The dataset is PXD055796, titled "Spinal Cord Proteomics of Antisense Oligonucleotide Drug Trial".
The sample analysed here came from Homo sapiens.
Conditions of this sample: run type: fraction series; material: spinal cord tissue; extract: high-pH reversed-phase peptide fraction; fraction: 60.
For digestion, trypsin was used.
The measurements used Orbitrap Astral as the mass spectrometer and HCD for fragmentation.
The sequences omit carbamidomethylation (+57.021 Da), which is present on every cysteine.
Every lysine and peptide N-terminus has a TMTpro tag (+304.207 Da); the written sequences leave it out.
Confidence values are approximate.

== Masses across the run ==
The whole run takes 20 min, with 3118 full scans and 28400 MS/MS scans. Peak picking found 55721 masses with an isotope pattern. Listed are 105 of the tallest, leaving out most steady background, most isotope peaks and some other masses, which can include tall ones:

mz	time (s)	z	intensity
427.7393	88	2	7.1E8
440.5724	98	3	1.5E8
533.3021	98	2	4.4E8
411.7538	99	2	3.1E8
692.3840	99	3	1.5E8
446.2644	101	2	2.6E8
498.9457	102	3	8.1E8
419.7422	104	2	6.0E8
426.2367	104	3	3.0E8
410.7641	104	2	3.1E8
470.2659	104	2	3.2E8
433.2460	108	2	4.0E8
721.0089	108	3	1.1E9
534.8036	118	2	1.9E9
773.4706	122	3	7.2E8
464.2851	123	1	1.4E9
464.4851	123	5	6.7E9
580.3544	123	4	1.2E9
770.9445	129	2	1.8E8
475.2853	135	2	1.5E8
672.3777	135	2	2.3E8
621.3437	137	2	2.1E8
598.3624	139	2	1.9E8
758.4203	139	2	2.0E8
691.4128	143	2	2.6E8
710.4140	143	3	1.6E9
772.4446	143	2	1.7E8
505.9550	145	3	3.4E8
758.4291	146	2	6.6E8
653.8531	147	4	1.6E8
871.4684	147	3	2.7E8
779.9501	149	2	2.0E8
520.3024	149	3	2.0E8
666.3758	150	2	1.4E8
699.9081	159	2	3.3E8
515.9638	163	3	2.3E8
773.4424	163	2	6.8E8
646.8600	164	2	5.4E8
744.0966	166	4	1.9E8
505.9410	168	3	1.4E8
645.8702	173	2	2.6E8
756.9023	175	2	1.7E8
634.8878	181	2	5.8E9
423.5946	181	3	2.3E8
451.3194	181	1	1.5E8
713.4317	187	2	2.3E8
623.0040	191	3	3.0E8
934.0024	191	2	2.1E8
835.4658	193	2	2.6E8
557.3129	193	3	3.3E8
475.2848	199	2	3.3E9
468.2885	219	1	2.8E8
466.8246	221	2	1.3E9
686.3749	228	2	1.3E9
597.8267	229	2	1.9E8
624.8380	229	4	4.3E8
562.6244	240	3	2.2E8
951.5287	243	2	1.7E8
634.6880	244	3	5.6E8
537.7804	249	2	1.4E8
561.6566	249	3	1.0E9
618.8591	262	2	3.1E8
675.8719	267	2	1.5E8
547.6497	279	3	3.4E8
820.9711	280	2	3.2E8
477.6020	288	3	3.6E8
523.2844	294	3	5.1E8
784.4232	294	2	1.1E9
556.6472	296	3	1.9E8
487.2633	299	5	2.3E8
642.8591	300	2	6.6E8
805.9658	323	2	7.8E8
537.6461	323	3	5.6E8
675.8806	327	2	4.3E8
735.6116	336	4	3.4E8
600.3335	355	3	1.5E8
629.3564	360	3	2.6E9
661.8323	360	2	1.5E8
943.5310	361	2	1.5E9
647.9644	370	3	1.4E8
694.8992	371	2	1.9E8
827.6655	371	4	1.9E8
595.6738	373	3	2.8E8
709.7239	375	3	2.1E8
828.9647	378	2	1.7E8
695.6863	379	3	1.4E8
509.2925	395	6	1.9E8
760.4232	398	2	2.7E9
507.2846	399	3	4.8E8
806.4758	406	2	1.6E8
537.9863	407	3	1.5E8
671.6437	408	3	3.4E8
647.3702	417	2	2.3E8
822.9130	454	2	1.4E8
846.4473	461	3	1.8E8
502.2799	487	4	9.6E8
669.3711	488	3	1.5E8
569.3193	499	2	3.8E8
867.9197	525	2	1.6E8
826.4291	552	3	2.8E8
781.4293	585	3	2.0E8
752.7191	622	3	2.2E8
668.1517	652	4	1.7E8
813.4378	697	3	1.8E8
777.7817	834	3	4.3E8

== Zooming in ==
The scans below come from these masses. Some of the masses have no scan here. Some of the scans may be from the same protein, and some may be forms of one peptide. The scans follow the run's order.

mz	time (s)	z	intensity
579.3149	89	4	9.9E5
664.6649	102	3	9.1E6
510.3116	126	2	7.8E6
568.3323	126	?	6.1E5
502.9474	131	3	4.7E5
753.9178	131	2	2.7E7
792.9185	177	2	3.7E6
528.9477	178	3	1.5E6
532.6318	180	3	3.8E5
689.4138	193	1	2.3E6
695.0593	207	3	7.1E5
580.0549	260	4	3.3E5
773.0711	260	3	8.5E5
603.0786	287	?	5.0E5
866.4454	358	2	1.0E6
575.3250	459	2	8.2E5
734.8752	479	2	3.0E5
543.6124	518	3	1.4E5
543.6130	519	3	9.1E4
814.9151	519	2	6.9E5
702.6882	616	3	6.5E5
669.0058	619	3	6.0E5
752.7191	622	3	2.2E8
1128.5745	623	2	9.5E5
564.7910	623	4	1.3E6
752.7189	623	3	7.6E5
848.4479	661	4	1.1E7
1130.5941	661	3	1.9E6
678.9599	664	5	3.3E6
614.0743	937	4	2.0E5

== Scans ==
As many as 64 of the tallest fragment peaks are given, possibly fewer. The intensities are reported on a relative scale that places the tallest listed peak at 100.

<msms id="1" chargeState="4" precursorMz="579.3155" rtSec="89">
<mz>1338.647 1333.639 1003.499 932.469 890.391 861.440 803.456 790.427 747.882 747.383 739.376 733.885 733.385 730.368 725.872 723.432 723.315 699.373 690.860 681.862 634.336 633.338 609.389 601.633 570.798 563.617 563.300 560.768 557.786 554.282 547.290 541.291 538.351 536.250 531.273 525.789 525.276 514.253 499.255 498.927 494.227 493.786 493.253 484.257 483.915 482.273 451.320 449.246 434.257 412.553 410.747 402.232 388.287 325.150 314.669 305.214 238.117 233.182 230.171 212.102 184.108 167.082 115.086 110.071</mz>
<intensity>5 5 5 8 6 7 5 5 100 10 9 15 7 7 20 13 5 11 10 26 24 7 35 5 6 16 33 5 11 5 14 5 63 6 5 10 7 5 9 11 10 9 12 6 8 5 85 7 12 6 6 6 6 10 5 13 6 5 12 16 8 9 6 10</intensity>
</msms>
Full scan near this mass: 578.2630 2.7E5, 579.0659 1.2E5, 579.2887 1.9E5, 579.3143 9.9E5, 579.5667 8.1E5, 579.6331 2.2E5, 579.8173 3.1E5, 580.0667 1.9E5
Top candidate: EEAPGHRPTTNPNASK
P(correct): 0.99
Source protein: Cysteine and glycine-rich protein 1 (CSRP1, P21291)
Annotation: b11²⁺ 747.88; y1 451.32; y2 538.35; y3 609.39; b2 563.30; b10-H2O²⁺ 681.86; b3 634.34; NP internal 212.10; cleaved tag 305.21; y4 723.43; b1 434.26; b11³⁺ 498.93; H immonium 110.07; b10²⁺ 690.86; b11-NH3²⁺ 739.38; NP-CO internal 184.11; b15²⁺ 932.47; y5²⁺ 410.75; y5-NH3²⁺ 402.23; y5-NH3 803.46; b7²⁺ 541.29; b12³⁺ 531.27

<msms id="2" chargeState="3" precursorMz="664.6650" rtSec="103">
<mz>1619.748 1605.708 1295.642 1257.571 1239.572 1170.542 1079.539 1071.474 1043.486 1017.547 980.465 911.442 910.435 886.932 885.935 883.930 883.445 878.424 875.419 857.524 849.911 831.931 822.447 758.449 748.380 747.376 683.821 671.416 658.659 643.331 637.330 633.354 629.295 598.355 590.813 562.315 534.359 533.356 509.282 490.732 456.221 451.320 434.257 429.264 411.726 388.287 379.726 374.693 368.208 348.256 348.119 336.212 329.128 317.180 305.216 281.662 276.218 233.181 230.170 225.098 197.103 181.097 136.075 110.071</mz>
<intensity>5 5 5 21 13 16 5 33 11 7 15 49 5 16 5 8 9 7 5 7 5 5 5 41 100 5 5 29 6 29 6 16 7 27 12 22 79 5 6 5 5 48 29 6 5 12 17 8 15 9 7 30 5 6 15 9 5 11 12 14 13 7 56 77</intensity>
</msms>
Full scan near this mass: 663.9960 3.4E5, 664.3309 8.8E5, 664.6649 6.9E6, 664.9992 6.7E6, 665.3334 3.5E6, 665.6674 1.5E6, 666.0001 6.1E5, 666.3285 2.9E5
Top candidate: EQADYCVSHM(ox)K
P(correct): 0.99
Source protein: Spectrin alpha chain, non-erythrocytic 1 (SPTAN1, Q13813)
Annotation: b4 748.38; y2-CH4SO 534.36; H immonium 110.07; Y immonium 136.08; b5 911.44; y1 451.32; y4-CH4SO 758.45; b6 1071.47; y3-CH4SO²⁺ 336.21; prec-CH4SO³⁺ 643.33; b1 434.26; y3-CH4SO 671.42; y2 598.36; b2 562.32; b8 1257.57; y4-CH4SO²⁺ 379.73; b3 633.35; b7 1170.54; y3²⁺ 368.21; cleaved tag 305.22; SH internal 225.10; b8-H2O 1239.57; SH-CO internal 197.10; a6 1043.49; a5 883.45; y6-CH4SO 1017.55; prec-H2O³⁺ 658.66; y4²⁺ 411.73; y8-CH4SO 1295.64; y4 822.45

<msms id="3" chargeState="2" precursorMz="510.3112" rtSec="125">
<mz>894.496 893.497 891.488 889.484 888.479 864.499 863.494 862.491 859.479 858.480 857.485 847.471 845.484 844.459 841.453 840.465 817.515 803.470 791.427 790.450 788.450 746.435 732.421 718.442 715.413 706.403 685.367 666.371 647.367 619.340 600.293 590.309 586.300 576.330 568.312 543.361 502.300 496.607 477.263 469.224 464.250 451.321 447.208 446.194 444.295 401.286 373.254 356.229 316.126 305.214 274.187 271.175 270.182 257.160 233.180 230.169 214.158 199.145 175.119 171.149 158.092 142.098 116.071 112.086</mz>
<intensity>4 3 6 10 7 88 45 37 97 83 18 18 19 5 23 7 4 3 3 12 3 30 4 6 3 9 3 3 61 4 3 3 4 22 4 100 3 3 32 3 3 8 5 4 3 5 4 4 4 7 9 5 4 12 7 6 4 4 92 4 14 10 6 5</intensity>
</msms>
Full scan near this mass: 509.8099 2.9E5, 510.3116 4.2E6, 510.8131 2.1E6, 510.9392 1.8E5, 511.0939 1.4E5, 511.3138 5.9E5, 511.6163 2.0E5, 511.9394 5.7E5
Top candidate: GDVAVVR
P(correct): 0.99
Source protein: Trifunctional enzyme subunit alpha, mitochondrial (HADHA, P40939)
Annotation: y5 543.36; y1 175.12; b4 647.37; b2 477.26; b5 746.44; b3 576.33; y1-NH3 158.09; y2-NH3 257.16; y2 274.19; cleaved tag 305.21; a5 718.44; R-NH3 immonium 112.09; VAV internal 270.18; y3 373.25; y3-NH3 356.23; y4 444.30

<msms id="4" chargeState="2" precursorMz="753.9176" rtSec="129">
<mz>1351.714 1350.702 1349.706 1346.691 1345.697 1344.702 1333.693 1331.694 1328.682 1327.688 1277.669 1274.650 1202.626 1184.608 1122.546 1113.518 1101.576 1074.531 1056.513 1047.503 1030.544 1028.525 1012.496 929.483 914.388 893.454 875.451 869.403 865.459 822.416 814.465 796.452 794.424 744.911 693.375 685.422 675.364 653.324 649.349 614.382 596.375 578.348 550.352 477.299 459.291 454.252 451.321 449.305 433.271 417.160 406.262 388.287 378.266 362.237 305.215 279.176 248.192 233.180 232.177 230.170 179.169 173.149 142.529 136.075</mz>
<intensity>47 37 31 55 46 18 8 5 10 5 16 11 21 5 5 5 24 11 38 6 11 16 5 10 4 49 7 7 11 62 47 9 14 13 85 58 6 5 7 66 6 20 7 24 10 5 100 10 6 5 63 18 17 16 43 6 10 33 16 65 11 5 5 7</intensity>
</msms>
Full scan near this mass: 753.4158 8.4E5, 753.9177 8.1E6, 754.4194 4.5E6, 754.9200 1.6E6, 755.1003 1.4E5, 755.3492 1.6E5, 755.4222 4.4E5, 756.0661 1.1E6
Top candidate: TATDEAYK
P(correct): 0.99
Source protein: Spectrin alpha chain, non-erythrocytic 1 (SPTAN1, Q13813)
Annotation: y1 451.32; b4 693.38; y2 614.38; b1 406.26; b5 822.42; y3 685.42; b6 893.45; y4 814.47; cleaved tag 305.22; b7 1056.51; b2 477.30; y7 1101.58; b3 578.35; a1 378.27; a7 1028.53; a5 794.42; prec-H2O²⁺ 744.91; a6 865.46; y6 1030.54; y5 929.48; a2 449.31; b2-H2O 459.29; y4-H2O 796.45; b6-H2O 875.45; Y immonium 136.08; a3 550.35; b4-H2O 675.36; y2-H2O 596.38; ATDE internal 417.16

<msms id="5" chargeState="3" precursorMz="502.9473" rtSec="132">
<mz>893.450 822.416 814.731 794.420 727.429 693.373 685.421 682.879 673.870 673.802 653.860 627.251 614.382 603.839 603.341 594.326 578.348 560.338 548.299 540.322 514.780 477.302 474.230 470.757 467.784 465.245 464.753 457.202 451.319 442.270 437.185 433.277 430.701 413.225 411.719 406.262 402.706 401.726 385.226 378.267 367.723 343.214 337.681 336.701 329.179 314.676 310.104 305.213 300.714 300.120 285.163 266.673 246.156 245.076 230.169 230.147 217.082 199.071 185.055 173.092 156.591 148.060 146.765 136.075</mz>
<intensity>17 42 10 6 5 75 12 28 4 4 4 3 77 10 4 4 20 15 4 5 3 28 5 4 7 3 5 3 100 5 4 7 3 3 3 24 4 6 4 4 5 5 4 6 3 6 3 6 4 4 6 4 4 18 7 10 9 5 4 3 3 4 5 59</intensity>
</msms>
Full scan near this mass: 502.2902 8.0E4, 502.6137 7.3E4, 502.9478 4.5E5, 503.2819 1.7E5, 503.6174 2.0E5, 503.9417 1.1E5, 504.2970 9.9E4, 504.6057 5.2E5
The same neutral mass as scan 4, in a different charge state and at about the same time. Shared peaks include scan 4's b2, b3, b4, b5, b6, y1, y2 and y3.
Top candidate: TATDEAYK
P(correct): 0.99
Source protein: Spectrin alpha chain, non-erythrocytic 1 (SPTAN1, Q13813)
Annotation: y1 451.32; y2 614.38; b4 693.37; Y immonium 136.08; b5 822.42; b2 477.30; b1 406.26; b3 578.35; DE internal 245.08; b6 893.45; b3-H2O 560.34; y3 685.42; TD internal 217.08; cleaved tag 305.21; a5 794.42; y3²⁺ 343.21; TD-H2O internal 199.07; a1 378.27; AT internal 173.09; y5²⁺ 465.25

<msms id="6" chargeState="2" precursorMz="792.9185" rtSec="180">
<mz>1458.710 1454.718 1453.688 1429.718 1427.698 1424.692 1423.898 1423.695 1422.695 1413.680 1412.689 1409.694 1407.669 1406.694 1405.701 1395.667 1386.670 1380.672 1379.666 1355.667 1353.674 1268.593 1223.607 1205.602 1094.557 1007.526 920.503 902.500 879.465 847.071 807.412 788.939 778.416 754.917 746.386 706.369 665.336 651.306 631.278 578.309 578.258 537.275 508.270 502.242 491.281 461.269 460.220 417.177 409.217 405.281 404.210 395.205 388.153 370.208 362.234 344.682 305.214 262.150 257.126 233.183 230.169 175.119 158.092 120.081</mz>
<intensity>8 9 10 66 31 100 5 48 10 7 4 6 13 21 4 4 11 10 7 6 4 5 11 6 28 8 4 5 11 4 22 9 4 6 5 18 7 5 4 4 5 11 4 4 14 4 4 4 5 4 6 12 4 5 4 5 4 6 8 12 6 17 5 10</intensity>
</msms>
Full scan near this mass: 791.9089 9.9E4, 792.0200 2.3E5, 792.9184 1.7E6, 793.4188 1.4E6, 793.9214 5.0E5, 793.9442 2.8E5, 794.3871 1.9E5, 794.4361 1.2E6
Top candidate: GESQTLQQFSR
P(correct): 0.99
Source protein: Spectrin alpha chain, non-erythrocytic 1 (SPTAN1, Q13813)
Annotation: y9 1094.56; b5 807.41; b4 706.37; y1 175.12; b2 491.28; y10 1223.61; y4 537.28; y7 879.47; F immonium 120.08; y8 1007.53; y5 665.34; y2 262.15; y10-H2O 1205.60; b6-H2O 902.50; y3 409.22; y1-NH3 158.09; LQQ internal 370.21; cleaved tag 305.21; b6 920.50; y6 778.42; b3 578.31; b1 362.23

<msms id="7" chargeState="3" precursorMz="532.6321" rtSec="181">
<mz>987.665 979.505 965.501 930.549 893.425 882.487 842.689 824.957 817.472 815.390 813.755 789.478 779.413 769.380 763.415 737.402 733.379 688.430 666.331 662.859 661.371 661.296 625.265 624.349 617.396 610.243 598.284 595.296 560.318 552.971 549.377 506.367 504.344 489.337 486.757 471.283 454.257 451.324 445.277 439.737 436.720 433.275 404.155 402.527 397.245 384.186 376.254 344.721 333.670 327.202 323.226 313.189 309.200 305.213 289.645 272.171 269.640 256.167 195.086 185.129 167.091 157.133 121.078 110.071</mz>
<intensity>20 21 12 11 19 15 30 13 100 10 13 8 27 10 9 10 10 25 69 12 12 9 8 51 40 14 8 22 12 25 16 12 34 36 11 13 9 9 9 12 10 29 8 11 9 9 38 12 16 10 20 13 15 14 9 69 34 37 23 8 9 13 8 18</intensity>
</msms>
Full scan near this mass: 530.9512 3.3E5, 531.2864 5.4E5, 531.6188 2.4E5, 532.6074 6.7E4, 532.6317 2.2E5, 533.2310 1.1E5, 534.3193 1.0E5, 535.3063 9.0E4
Top candidate: ALQAEIAGHEPR
P(correct): 0.99
Source protein: Spectrin alpha chain, non-erythrocytic 1 (SPTAN1, Q13813)
Annotation: b5 817.47; y2 272.17; y6 666.33; b3 617.40; b1 376.25; b2 489.34; y4²⁺ 269.64; y7 779.41; b4 688.43; GH internal 195.09; y5 595.30; y9 979.51; H immonium 110.07; y6²⁺ 333.67; cleaved tag 305.21; IA-CO internal 157.13; LQA internal 313.19; b10²⁺ 662.86; b6 930.55; GH-CO internal 167.09; y3-NH3 384.19; a5 789.48; IA internal 185.13

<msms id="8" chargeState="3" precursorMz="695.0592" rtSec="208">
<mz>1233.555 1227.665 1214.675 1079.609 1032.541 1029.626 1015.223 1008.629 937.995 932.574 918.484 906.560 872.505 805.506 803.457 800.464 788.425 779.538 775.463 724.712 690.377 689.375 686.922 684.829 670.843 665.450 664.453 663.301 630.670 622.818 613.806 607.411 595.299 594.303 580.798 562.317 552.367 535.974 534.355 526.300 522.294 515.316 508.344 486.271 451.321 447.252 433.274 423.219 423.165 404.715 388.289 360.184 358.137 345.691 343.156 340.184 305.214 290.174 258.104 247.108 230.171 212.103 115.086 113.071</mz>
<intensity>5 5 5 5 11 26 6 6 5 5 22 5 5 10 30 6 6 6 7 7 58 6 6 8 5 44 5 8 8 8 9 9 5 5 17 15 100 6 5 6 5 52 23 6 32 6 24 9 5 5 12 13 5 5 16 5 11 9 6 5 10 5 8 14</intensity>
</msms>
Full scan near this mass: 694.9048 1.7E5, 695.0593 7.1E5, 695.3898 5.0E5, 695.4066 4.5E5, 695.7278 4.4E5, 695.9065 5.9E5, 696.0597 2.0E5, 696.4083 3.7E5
Top candidate: QEQIDNQ(deam)TRITK
P(correct): 0.60
Alternatives: QEQIDN(deam)QTRITK (0.25); anything else (0.15)
Source protein: Spectrin alpha chain, non-erythrocytic 1 (SPTAN1, Q13813)
Annotation (first sequence): y2 552.37; b3 690.38; y3 665.45; y1 451.32; b4 803.46; b1 433.27; b5 918.48; b2 562.32; b6 1032.54; cleaved tag 305.21; a4 775.46; prec-NH3³⁺ 689.38; y2-H2O 534.36

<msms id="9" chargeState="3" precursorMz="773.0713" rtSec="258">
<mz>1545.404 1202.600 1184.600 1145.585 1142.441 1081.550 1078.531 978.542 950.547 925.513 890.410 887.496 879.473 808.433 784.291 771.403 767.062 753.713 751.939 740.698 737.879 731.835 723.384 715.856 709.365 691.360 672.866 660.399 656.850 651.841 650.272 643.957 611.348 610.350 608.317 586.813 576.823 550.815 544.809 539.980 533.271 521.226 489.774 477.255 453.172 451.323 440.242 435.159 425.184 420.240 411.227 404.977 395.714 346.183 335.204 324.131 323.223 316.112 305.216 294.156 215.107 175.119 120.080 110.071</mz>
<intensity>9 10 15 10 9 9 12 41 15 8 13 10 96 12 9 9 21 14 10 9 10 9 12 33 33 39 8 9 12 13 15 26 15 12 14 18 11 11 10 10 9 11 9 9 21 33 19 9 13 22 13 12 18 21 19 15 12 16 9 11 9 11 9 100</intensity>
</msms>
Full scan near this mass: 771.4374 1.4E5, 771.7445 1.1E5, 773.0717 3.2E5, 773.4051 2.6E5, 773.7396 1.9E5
Top candidate: DSTTVAVHGEEIYCK
P(correct): 0.99
Source protein: Cysteine and glycine-rich protein 1 (CSRP1, P21291)
Annotation: H immonium 110.07; b6 879.47; b7 978.54; b4-H2O 691.36; y1 451.32; b4 709.37; b11²⁺ 715.86; b1 420.24; prec-H2O³⁺ 767.06; HGEE internal 453.17; b9²⁺ 586.81; GEE internal 316.11; a7 950.55; y7-H2O 1184.60; y2 611.35; HGE internal 324.13; b3 608.32; b5 808.43; VHG internal 294.16; y7 1202.60; y4 887.50; y6 1145.59; cleaved tag 305.22

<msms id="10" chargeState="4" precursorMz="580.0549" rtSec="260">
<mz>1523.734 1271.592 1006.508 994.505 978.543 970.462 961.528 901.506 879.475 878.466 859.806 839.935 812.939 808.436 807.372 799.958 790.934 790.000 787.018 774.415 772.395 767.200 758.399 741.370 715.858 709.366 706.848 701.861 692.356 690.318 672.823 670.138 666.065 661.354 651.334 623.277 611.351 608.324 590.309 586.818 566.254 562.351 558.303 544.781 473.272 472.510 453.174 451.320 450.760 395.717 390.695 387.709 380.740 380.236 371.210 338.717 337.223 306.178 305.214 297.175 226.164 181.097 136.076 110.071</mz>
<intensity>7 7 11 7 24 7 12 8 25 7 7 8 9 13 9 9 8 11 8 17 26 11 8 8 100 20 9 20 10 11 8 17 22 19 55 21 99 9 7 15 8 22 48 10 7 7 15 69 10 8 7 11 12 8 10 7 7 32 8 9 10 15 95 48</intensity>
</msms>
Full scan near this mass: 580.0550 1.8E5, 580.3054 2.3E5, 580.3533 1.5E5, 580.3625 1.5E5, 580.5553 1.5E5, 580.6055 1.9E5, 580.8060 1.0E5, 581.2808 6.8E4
Same neutral mass as scan 9, in a different charge state and at about the same time. Shared peaks include that scan's b4, b5, b6, b7, b9²⁺, b11²⁺, y1 and y2.
Top candidate: DSTTVAVHGEEIYCK
P(correct): 0.99
Source protein: Cysteine and glycine-rich protein 1 (CSRP1, P21291)
Annotation: b11²⁺ 715.86; y2 611.35; Y immonium 136.08; y1 451.32; b10²⁺ 651.33; b8²⁺ 558.30; H immonium 110.07; y2²⁺ 306.18; b12²⁺ 772.40; b6 879.48; b7 978.54; b4 709.37; y3 774.42; HGEE internal 453.17; b9²⁺ 586.82; b5 808.44; y3²⁺ 387.71; y1²⁺ 226.16; b11-H2O²⁺ 706.85; b3 608.32; cleaved tag 305.21; b3-H2O 590.31

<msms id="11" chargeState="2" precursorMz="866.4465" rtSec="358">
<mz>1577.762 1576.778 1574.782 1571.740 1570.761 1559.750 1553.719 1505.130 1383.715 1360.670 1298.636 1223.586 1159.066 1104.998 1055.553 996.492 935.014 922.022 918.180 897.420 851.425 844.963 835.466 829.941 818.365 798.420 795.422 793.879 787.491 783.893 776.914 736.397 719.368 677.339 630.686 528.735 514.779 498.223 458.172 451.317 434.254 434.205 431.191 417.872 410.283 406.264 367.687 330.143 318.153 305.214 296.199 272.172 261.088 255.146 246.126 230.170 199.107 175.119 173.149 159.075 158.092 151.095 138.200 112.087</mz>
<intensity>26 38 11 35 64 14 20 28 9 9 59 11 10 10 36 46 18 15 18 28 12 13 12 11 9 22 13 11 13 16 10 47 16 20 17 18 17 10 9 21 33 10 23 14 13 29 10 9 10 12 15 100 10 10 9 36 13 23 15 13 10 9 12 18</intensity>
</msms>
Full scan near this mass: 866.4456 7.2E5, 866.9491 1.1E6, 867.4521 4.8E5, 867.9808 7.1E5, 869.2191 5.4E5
Top candidate: EGGEGYVPTSYLR
P(correct): 0.90
Source protein: Cdc42-interacting protein 4 (TRIP10, Q15642)
Annotation: y12 1298.64; y6 736.40; b7 996.49; y9 1055.55; b1 434.25; a1 406.26; b6 897.42; y1 175.12; b4 677.34; R-NH3 immonium 112.09; y6-NH3 719.37; cleaved tag 305.21; y7 835.47; y1-NH3 158.09

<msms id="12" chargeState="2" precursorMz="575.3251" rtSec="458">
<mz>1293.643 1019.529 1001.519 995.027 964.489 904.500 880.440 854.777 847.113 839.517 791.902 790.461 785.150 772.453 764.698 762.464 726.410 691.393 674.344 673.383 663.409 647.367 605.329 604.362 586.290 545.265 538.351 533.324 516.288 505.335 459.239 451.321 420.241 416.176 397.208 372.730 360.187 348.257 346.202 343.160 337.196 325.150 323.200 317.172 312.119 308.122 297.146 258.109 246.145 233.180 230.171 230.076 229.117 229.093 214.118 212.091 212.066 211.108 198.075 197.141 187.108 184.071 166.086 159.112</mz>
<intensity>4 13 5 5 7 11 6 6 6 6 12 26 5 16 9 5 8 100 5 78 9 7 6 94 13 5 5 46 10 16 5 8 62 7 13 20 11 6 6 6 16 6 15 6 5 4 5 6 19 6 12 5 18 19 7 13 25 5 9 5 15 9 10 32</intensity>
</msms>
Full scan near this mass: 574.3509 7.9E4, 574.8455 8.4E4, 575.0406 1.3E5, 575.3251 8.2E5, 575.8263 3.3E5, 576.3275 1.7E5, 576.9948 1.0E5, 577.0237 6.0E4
Top candidate: DLASVNNL
P(correct): 0.99
Source protein: Spectrin alpha chain, non-erythrocytic 1 (SPTAN1, Q13813)
Annotation: b4 691.39; b3 604.36; b4-H2O 673.38; b1 420.24; b2 533.32; SV-CO internal 159.11; b5 790.46; y2 246.15; NN internal 229.09; y2-NH3 229.12; b5-H2O 772.45; SV internal 187.11; y3 360.19; b6 904.50; VN internal 214.12; y3-NH3 343.16; a5 762.46; b7-NH3 1001.52

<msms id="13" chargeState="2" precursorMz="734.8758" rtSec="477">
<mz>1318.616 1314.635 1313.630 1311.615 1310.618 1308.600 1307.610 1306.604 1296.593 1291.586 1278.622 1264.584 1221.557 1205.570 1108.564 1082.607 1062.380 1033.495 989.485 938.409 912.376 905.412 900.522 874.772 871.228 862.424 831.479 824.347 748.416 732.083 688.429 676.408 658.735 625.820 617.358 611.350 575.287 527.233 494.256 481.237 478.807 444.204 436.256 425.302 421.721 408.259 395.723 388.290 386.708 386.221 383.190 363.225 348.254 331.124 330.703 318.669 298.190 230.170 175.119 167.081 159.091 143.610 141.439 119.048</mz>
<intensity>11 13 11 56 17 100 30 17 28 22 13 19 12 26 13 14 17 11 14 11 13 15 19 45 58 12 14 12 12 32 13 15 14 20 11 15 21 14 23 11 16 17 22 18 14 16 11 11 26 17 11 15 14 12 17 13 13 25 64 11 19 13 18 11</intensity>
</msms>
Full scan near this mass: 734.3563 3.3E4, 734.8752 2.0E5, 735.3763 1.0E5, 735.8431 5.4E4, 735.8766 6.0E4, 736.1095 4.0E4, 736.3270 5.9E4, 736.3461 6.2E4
Top candidate: none found

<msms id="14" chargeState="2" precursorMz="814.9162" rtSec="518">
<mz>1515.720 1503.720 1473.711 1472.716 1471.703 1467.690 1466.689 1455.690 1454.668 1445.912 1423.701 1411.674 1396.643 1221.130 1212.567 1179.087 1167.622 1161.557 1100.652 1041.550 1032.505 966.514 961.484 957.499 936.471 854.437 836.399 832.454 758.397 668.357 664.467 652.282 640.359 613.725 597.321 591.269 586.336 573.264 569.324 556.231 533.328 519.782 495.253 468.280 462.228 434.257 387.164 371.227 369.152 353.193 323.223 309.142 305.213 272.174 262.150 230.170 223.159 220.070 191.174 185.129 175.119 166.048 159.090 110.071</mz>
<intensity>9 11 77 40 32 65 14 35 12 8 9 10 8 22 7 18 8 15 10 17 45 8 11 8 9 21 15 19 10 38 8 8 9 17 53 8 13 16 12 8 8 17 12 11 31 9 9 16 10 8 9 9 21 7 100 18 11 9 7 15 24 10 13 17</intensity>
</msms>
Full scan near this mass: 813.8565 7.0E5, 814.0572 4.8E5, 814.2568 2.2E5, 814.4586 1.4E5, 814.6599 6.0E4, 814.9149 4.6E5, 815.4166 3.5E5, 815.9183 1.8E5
Top candidate: YEAWLAEAESR
P(correct): 0.99
Source protein: Cdc42-interacting protein 4 (TRIP10, Q15642)
Annotation: y2 262.15; b2 597.32; y9 1032.51; b3 668.36; y4 462.23; y1 175.12; b4 854.44; cleaved tag 305.21; y5-H2O 573.26; y10 1161.56; W immonium 159.09; a2 569.32; b1 468.28; y8 961.48; EAW internal 387.16; a3 640.36; b7 1167.62; y5 591.27

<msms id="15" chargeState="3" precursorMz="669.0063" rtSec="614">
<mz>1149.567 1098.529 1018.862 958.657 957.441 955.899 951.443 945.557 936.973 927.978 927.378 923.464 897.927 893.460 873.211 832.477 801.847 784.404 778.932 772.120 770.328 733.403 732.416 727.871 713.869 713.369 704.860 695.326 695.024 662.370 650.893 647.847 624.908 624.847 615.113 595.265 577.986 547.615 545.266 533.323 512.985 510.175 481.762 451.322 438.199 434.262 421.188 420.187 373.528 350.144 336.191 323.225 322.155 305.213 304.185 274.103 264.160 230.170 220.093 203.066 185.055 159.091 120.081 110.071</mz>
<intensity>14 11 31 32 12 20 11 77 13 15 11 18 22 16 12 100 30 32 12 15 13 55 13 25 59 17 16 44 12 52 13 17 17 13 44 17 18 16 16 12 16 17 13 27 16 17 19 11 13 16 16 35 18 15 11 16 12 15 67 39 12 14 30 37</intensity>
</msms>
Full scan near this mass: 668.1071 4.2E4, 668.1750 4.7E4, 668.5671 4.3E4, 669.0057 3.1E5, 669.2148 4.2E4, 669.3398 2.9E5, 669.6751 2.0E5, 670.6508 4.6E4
Top candidate: EVEAVIPDHCIFASN
P(correct): 0.99
Source protein: Trifunctional enzyme subunit alpha, mitochondrial (HADHA, P40939)
Annotation: b5 832.48; b6 945.56; y2 220.09; b4 733.40; b3 662.37; y2-NH3 203.07; H immonium 110.07; b11²⁺ 784.40; F immonium 120.08; b10²⁺ 727.87; CIF internal 421.19; b1 434.26; PDHC internal 510.18; b9²⁺ 647.85; y4 438.20; PDH internal 350.14; y3-NH3 274.10; b13²⁺ 893.46; cleaved tag 305.21; b14-H2O²⁺ 927.98; b14²⁺ 936.97; PDHCIF internal 770.33; b2 533.32; y4-H2O 420.19

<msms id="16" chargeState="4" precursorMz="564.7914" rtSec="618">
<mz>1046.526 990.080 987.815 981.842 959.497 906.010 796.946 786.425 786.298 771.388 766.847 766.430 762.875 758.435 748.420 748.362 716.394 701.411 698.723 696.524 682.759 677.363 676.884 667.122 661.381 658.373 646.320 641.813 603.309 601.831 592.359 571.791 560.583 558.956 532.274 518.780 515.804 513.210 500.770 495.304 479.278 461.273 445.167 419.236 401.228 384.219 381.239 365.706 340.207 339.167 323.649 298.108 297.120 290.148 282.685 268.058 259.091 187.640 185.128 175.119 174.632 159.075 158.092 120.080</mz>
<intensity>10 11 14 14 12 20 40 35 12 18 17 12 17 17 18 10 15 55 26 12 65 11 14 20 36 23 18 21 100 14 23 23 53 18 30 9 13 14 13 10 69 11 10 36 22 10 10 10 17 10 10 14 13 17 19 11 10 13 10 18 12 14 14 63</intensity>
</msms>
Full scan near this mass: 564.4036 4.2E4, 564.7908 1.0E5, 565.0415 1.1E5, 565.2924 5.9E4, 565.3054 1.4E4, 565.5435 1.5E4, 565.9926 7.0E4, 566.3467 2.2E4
Top candidate: SSLSSAQADFNQLAELDR
P(correct): 0.99
Source protein: Spectrin alpha chain, non-erythrocytic 1 (SPTAN1, Q13813)
Annotation: y5 603.31; b2 479.28; F immonium 120.08; b4-H2O 661.38; y4 532.27; b3 592.36; b5-H2O 748.42; y1 175.12; y11²⁺ 646.32; y2 290.15; y6 716.39; y1-NH3 158.09; b5 766.43; b2-H2O 461.27

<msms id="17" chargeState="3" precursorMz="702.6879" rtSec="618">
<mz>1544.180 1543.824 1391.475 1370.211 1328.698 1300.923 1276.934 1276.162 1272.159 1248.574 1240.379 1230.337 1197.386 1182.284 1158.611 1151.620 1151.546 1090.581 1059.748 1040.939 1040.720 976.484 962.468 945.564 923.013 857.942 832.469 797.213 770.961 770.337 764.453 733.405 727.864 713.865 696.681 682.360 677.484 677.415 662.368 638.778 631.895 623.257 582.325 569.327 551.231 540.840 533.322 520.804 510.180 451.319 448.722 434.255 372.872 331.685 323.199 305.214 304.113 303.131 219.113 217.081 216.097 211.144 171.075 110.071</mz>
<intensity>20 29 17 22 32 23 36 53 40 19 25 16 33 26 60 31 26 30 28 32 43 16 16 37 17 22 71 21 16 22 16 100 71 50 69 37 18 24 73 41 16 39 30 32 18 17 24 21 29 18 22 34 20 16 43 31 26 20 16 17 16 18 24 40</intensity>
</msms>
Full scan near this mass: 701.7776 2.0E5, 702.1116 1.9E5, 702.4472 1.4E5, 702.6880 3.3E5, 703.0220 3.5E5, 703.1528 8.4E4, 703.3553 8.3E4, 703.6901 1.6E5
Compared with scan 15, the neutral mass is about 101.04 Da heavier. Recurring here: scan 15's b1, b2, b3, b4, b5, b6 and b10²⁺.
Top candidate: EVEAVIPDHCIFASNT
P(correct): 0.99
Source protein: Trifunctional enzyme subunit alpha, mitochondrial (HADHA, P40939)
Annotation: b4 733.41; b3 662.37; b5 832.47; b10²⁺ 727.86; prec-H2O³⁺ 696.68; H immonium 110.07; PDHCI internal 623.26; b6 945.56; b1 434.26; cleaved tag 305.21; y3-NH3 304.11; b2 533.32; b12²⁺ 857.94; y3-H2O 303.13; y2-NH3 217.08; y2-H2O 216.10

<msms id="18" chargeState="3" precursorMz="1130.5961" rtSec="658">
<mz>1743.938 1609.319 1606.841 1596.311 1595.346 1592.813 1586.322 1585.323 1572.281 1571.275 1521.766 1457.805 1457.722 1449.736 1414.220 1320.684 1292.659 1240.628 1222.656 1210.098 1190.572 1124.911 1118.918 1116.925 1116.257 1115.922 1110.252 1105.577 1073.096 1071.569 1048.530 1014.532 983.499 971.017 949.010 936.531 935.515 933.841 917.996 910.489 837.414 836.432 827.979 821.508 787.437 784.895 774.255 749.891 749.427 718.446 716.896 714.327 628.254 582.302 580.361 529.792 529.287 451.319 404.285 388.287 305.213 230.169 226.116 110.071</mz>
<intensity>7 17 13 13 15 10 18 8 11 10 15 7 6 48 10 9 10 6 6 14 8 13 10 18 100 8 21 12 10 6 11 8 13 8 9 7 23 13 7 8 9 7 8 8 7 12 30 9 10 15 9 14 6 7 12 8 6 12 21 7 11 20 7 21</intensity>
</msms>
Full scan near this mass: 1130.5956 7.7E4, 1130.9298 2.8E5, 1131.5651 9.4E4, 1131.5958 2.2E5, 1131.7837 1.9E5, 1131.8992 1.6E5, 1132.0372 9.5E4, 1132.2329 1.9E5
Top candidate: VNSLGETAERLIQ(deam)SHPESAEDLQEK
P(correct): 0.60
Alternatives: VNSLGETAERLIQSHPESAEDLQEK selected as M+1 (0.15); VN(deam)SLGETAERLIQSHPESAEDLQEK (0.10)
Source protein: Spectrin alpha chain, non-erythrocytic 1 (SPTAN1, Q13813)
Annotation (first sequence): y10 1449.74; H immonium 110.07; b1 404.29; b4 718.45; prec-NH3³⁺ 1124.91; y11-H2O²⁺ 784.90; y1 451.32; y2 580.36; cleaved tag 305.21; y6-NH3 1048.53; y12²⁺ 837.41; b15²⁺ 971.02; y4 821.51; y5 936.53; b11-NH3 1457.81

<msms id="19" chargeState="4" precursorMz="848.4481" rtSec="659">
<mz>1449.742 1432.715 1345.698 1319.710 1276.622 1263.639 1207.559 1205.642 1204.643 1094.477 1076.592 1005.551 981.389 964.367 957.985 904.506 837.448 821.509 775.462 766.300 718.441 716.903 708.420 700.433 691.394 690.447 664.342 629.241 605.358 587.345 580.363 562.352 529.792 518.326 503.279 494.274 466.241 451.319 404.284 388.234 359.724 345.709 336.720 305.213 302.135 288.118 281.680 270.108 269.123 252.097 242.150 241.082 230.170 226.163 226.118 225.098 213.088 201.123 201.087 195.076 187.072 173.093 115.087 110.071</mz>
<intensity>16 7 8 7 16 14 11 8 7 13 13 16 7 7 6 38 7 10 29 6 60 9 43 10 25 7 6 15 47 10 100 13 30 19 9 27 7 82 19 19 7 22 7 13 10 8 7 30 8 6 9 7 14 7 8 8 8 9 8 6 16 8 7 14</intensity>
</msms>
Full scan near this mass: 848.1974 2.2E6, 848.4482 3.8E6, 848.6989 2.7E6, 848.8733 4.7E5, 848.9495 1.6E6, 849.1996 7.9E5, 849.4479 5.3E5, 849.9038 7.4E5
Top candidate: VNSLGETAERLIQ(deam)SHPESAEDLQEK selected as M+1
P(correct): 0.75
Alternatives: VNSLGETAERLIQSHPESAEDLQEK selected as M+2 (0.10)
Source protein: Spectrin alpha chain, non-erythrocytic 1 (SPTAN1, Q13813)
Annotation (first sequence): y2 580.36; y1 451.32; b4 718.44; b3 605.36; y3 708.42; b6 904.51; GET-H2O internal 270.11; b5 775.46; y3-NH3 691.39; y3-H2O²⁺ 345.71; b1 404.28; b2 518.33; b7 1005.55; y10 1449.74; GE internal 187.07; b21-NH3²⁺ 1276.62; PESAED internal 629.24; H immonium 110.07; cleaved tag 305.21; b8 1076.59; y2-H2O 562.35; y4 821.51; ETA internal 302.14; b3-H2O 587.35; b4-H2O 700.43; SL internal 201.12; LQ internal 242.15; AE internal 201.09; TA internal 173.09; b9 1205.64; SH internal 225.10; GET internal 288.12; y2-H2O²⁺ 281.68; y1²⁺ 226.16; a4 690.45; y10-NH3 1432.72

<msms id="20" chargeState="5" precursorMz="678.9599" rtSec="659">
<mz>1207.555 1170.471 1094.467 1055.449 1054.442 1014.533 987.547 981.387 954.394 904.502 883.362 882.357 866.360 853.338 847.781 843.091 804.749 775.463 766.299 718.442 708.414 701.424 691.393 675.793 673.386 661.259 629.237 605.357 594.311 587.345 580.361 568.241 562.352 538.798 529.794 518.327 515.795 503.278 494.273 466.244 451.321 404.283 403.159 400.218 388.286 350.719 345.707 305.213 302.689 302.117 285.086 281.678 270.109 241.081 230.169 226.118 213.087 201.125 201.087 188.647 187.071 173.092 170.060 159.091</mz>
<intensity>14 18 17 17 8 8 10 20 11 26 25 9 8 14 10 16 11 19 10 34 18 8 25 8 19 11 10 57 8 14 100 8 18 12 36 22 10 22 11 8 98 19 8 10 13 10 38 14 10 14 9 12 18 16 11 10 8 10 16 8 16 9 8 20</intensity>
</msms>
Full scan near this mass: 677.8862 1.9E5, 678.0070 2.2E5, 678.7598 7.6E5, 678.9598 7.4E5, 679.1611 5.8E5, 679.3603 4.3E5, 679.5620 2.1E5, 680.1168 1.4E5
Top candidate: VNSLGETAERLIQ(deam)SHPESAEDLQEK selected as M+1
P(correct): 0.65
Alternatives: VNSLGETAERLIQSHPESAEDLQEK selected as M+2 (0.20); VNSLGETAERLIQSHPESAEDLQ(deam)EK selected as M+1 (0.05)
Source protein: Spectrin alpha chain, non-erythrocytic 1 (SPTAN1, Q13813)
Annotation (first sequence): y2 580.36; y1 451.32; b3 605.36; y3-H2O²⁺ 345.71; b4 718.44; b6 904.50; y3-NH3 691.39; b2 518.33; b5 775.46; b1 404.28; y2-H2O 562.35; y3 708.41; AE internal 201.09; GE internal 187.07; b3-H2O 587.35; cleaved tag 305.21; y2-H2O²⁺ 281.68; PESAED internal 629.24; b7-H2O 987.55; SL internal 201.13; TA internal 173.09; b4-NH3 701.42

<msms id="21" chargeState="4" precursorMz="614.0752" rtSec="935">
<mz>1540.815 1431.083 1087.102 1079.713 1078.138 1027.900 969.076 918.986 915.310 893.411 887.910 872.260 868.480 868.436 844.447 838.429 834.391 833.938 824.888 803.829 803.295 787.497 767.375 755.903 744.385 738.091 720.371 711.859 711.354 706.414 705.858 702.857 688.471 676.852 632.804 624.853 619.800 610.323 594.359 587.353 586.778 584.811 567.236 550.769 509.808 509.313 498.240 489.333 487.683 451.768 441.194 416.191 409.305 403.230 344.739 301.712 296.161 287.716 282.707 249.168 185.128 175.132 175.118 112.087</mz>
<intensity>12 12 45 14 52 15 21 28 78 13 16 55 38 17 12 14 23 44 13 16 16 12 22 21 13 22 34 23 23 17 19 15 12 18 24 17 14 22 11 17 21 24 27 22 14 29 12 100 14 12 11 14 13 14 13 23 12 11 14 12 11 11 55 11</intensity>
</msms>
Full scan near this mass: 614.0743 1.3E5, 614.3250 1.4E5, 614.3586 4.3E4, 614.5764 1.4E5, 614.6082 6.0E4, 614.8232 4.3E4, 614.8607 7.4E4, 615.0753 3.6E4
Top candidate: ALINADELASDVAGAEALLDR with a sodium ion in place of a proton (+21.982 Da); the site is not settled
P(correct): 0.40
Alternatives: anything else (0.60)
Source protein: Spectrin alpha chain, non-erythrocytic 1 (SPTAN1, Q13813), if the peptide is right
Annotation: b2 489.33; y1 175.12; y14²⁺ 711.86; y15-H2O²⁺ 767.38; y5 587.35; y14-H2O²⁺ 702.86; y3 403.23; y12²⁺ 619.80; y16-H2O²⁺ 824.89; y8 844.45; b5 787.50; R-NH3 immonium 112.09

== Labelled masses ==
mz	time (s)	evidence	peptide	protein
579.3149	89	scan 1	EEAPGHRPTTNPNASK	CSRP1
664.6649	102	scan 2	EQADYCVSHM(ox)K	SPTAN1
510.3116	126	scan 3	GDVAVVR	HADHA
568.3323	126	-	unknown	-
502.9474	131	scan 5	TATDEAYK	SPTAN1
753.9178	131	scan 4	TATDEAYK	SPTAN1
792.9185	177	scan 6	GESQTLQQFSR	SPTAN1
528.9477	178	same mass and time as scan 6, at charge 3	GESQTLQQFSR	SPTAN1
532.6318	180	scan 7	ALQAEIAGHEPR	SPTAN1
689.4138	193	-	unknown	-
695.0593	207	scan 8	QEQIDNQ(deam)TRITK (uncertain)	SPTAN1
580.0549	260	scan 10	DSTTVAVHGEEIYCK	CSRP1
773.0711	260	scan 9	DSTTVAVHGEEIYCK	CSRP1
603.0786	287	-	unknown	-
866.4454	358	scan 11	EGGEGYVPTSYLR	TRIP10
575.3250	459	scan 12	DLASVNNL	SPTAN1
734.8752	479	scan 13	unknown	-
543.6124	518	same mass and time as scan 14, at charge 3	YEAWLAEAESR	TRIP10
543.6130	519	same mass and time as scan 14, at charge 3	YEAWLAEAESR	TRIP10
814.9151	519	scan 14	YEAWLAEAESR	TRIP10
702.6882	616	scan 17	EVEAVIPDHCIFASNT	HADHA
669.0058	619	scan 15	EVEAVIPDHCIFASN	HADHA
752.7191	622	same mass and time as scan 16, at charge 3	SSLSSAQADFNQLAELDR	SPTAN1
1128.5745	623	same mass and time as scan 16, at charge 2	SSLSSAQADFNQLAELDR	SPTAN1
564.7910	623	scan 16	SSLSSAQADFNQLAELDR	SPTAN1
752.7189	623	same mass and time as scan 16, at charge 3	SSLSSAQADFNQLAELDR	SPTAN1
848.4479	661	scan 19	VNSLGETAERLIQ(deam)SHPESAEDLQEK selected as M+1 (uncertain)	SPTAN1
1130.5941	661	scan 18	VNSLGETAERLIQ(deam)SHPESAEDLQEK (uncertain)	SPTAN1
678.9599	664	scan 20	VNSLGETAERLIQ(deam)SHPESAEDLQEK selected as M+1 (uncertain)	SPTAN1
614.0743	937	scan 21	ALINADELASDVAGAEALLDR and a sodium ion in place of a proton (+21.982 Da), position not fixed by the fragments (only a guess)	SPTAN1, if the peptide is right

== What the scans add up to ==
- Scans 1, 9 and 10: 2 peptides of Cysteine and glycine-rich protein 1 (CSRP1, P21291). These scans cover residues 45-59 and 93-108 of its 193 residues.
- Scans 2, 4, 5, 6, 7, 8, 12, 16, 18, 19 and 20: 8 peptides of Spectrin alpha chain, non-erythrocytic 1 (SPTAN1, Q13813). These scans cover residues 595-602, 828-839, 1046-1057, 1289-1313, 1548-1558, 1689-1696, 2138-2155 and 2436-2446 of its 2472 residues. Scan 21 may belong here too.
- Scans 3, 15 and 17: 3 peptides of Trifunctional enzyme subunit alpha, mitochondrial (HADHA, P40939). These scans cover residues 47-53 and 461-476 of its 763 residues.
- Scans 11 and 14: 2 peptides of Cdc42-interacting protein 4 (TRIP10, Q15642). These scans cover residues 464-474 and 585-597 of its 601 residues.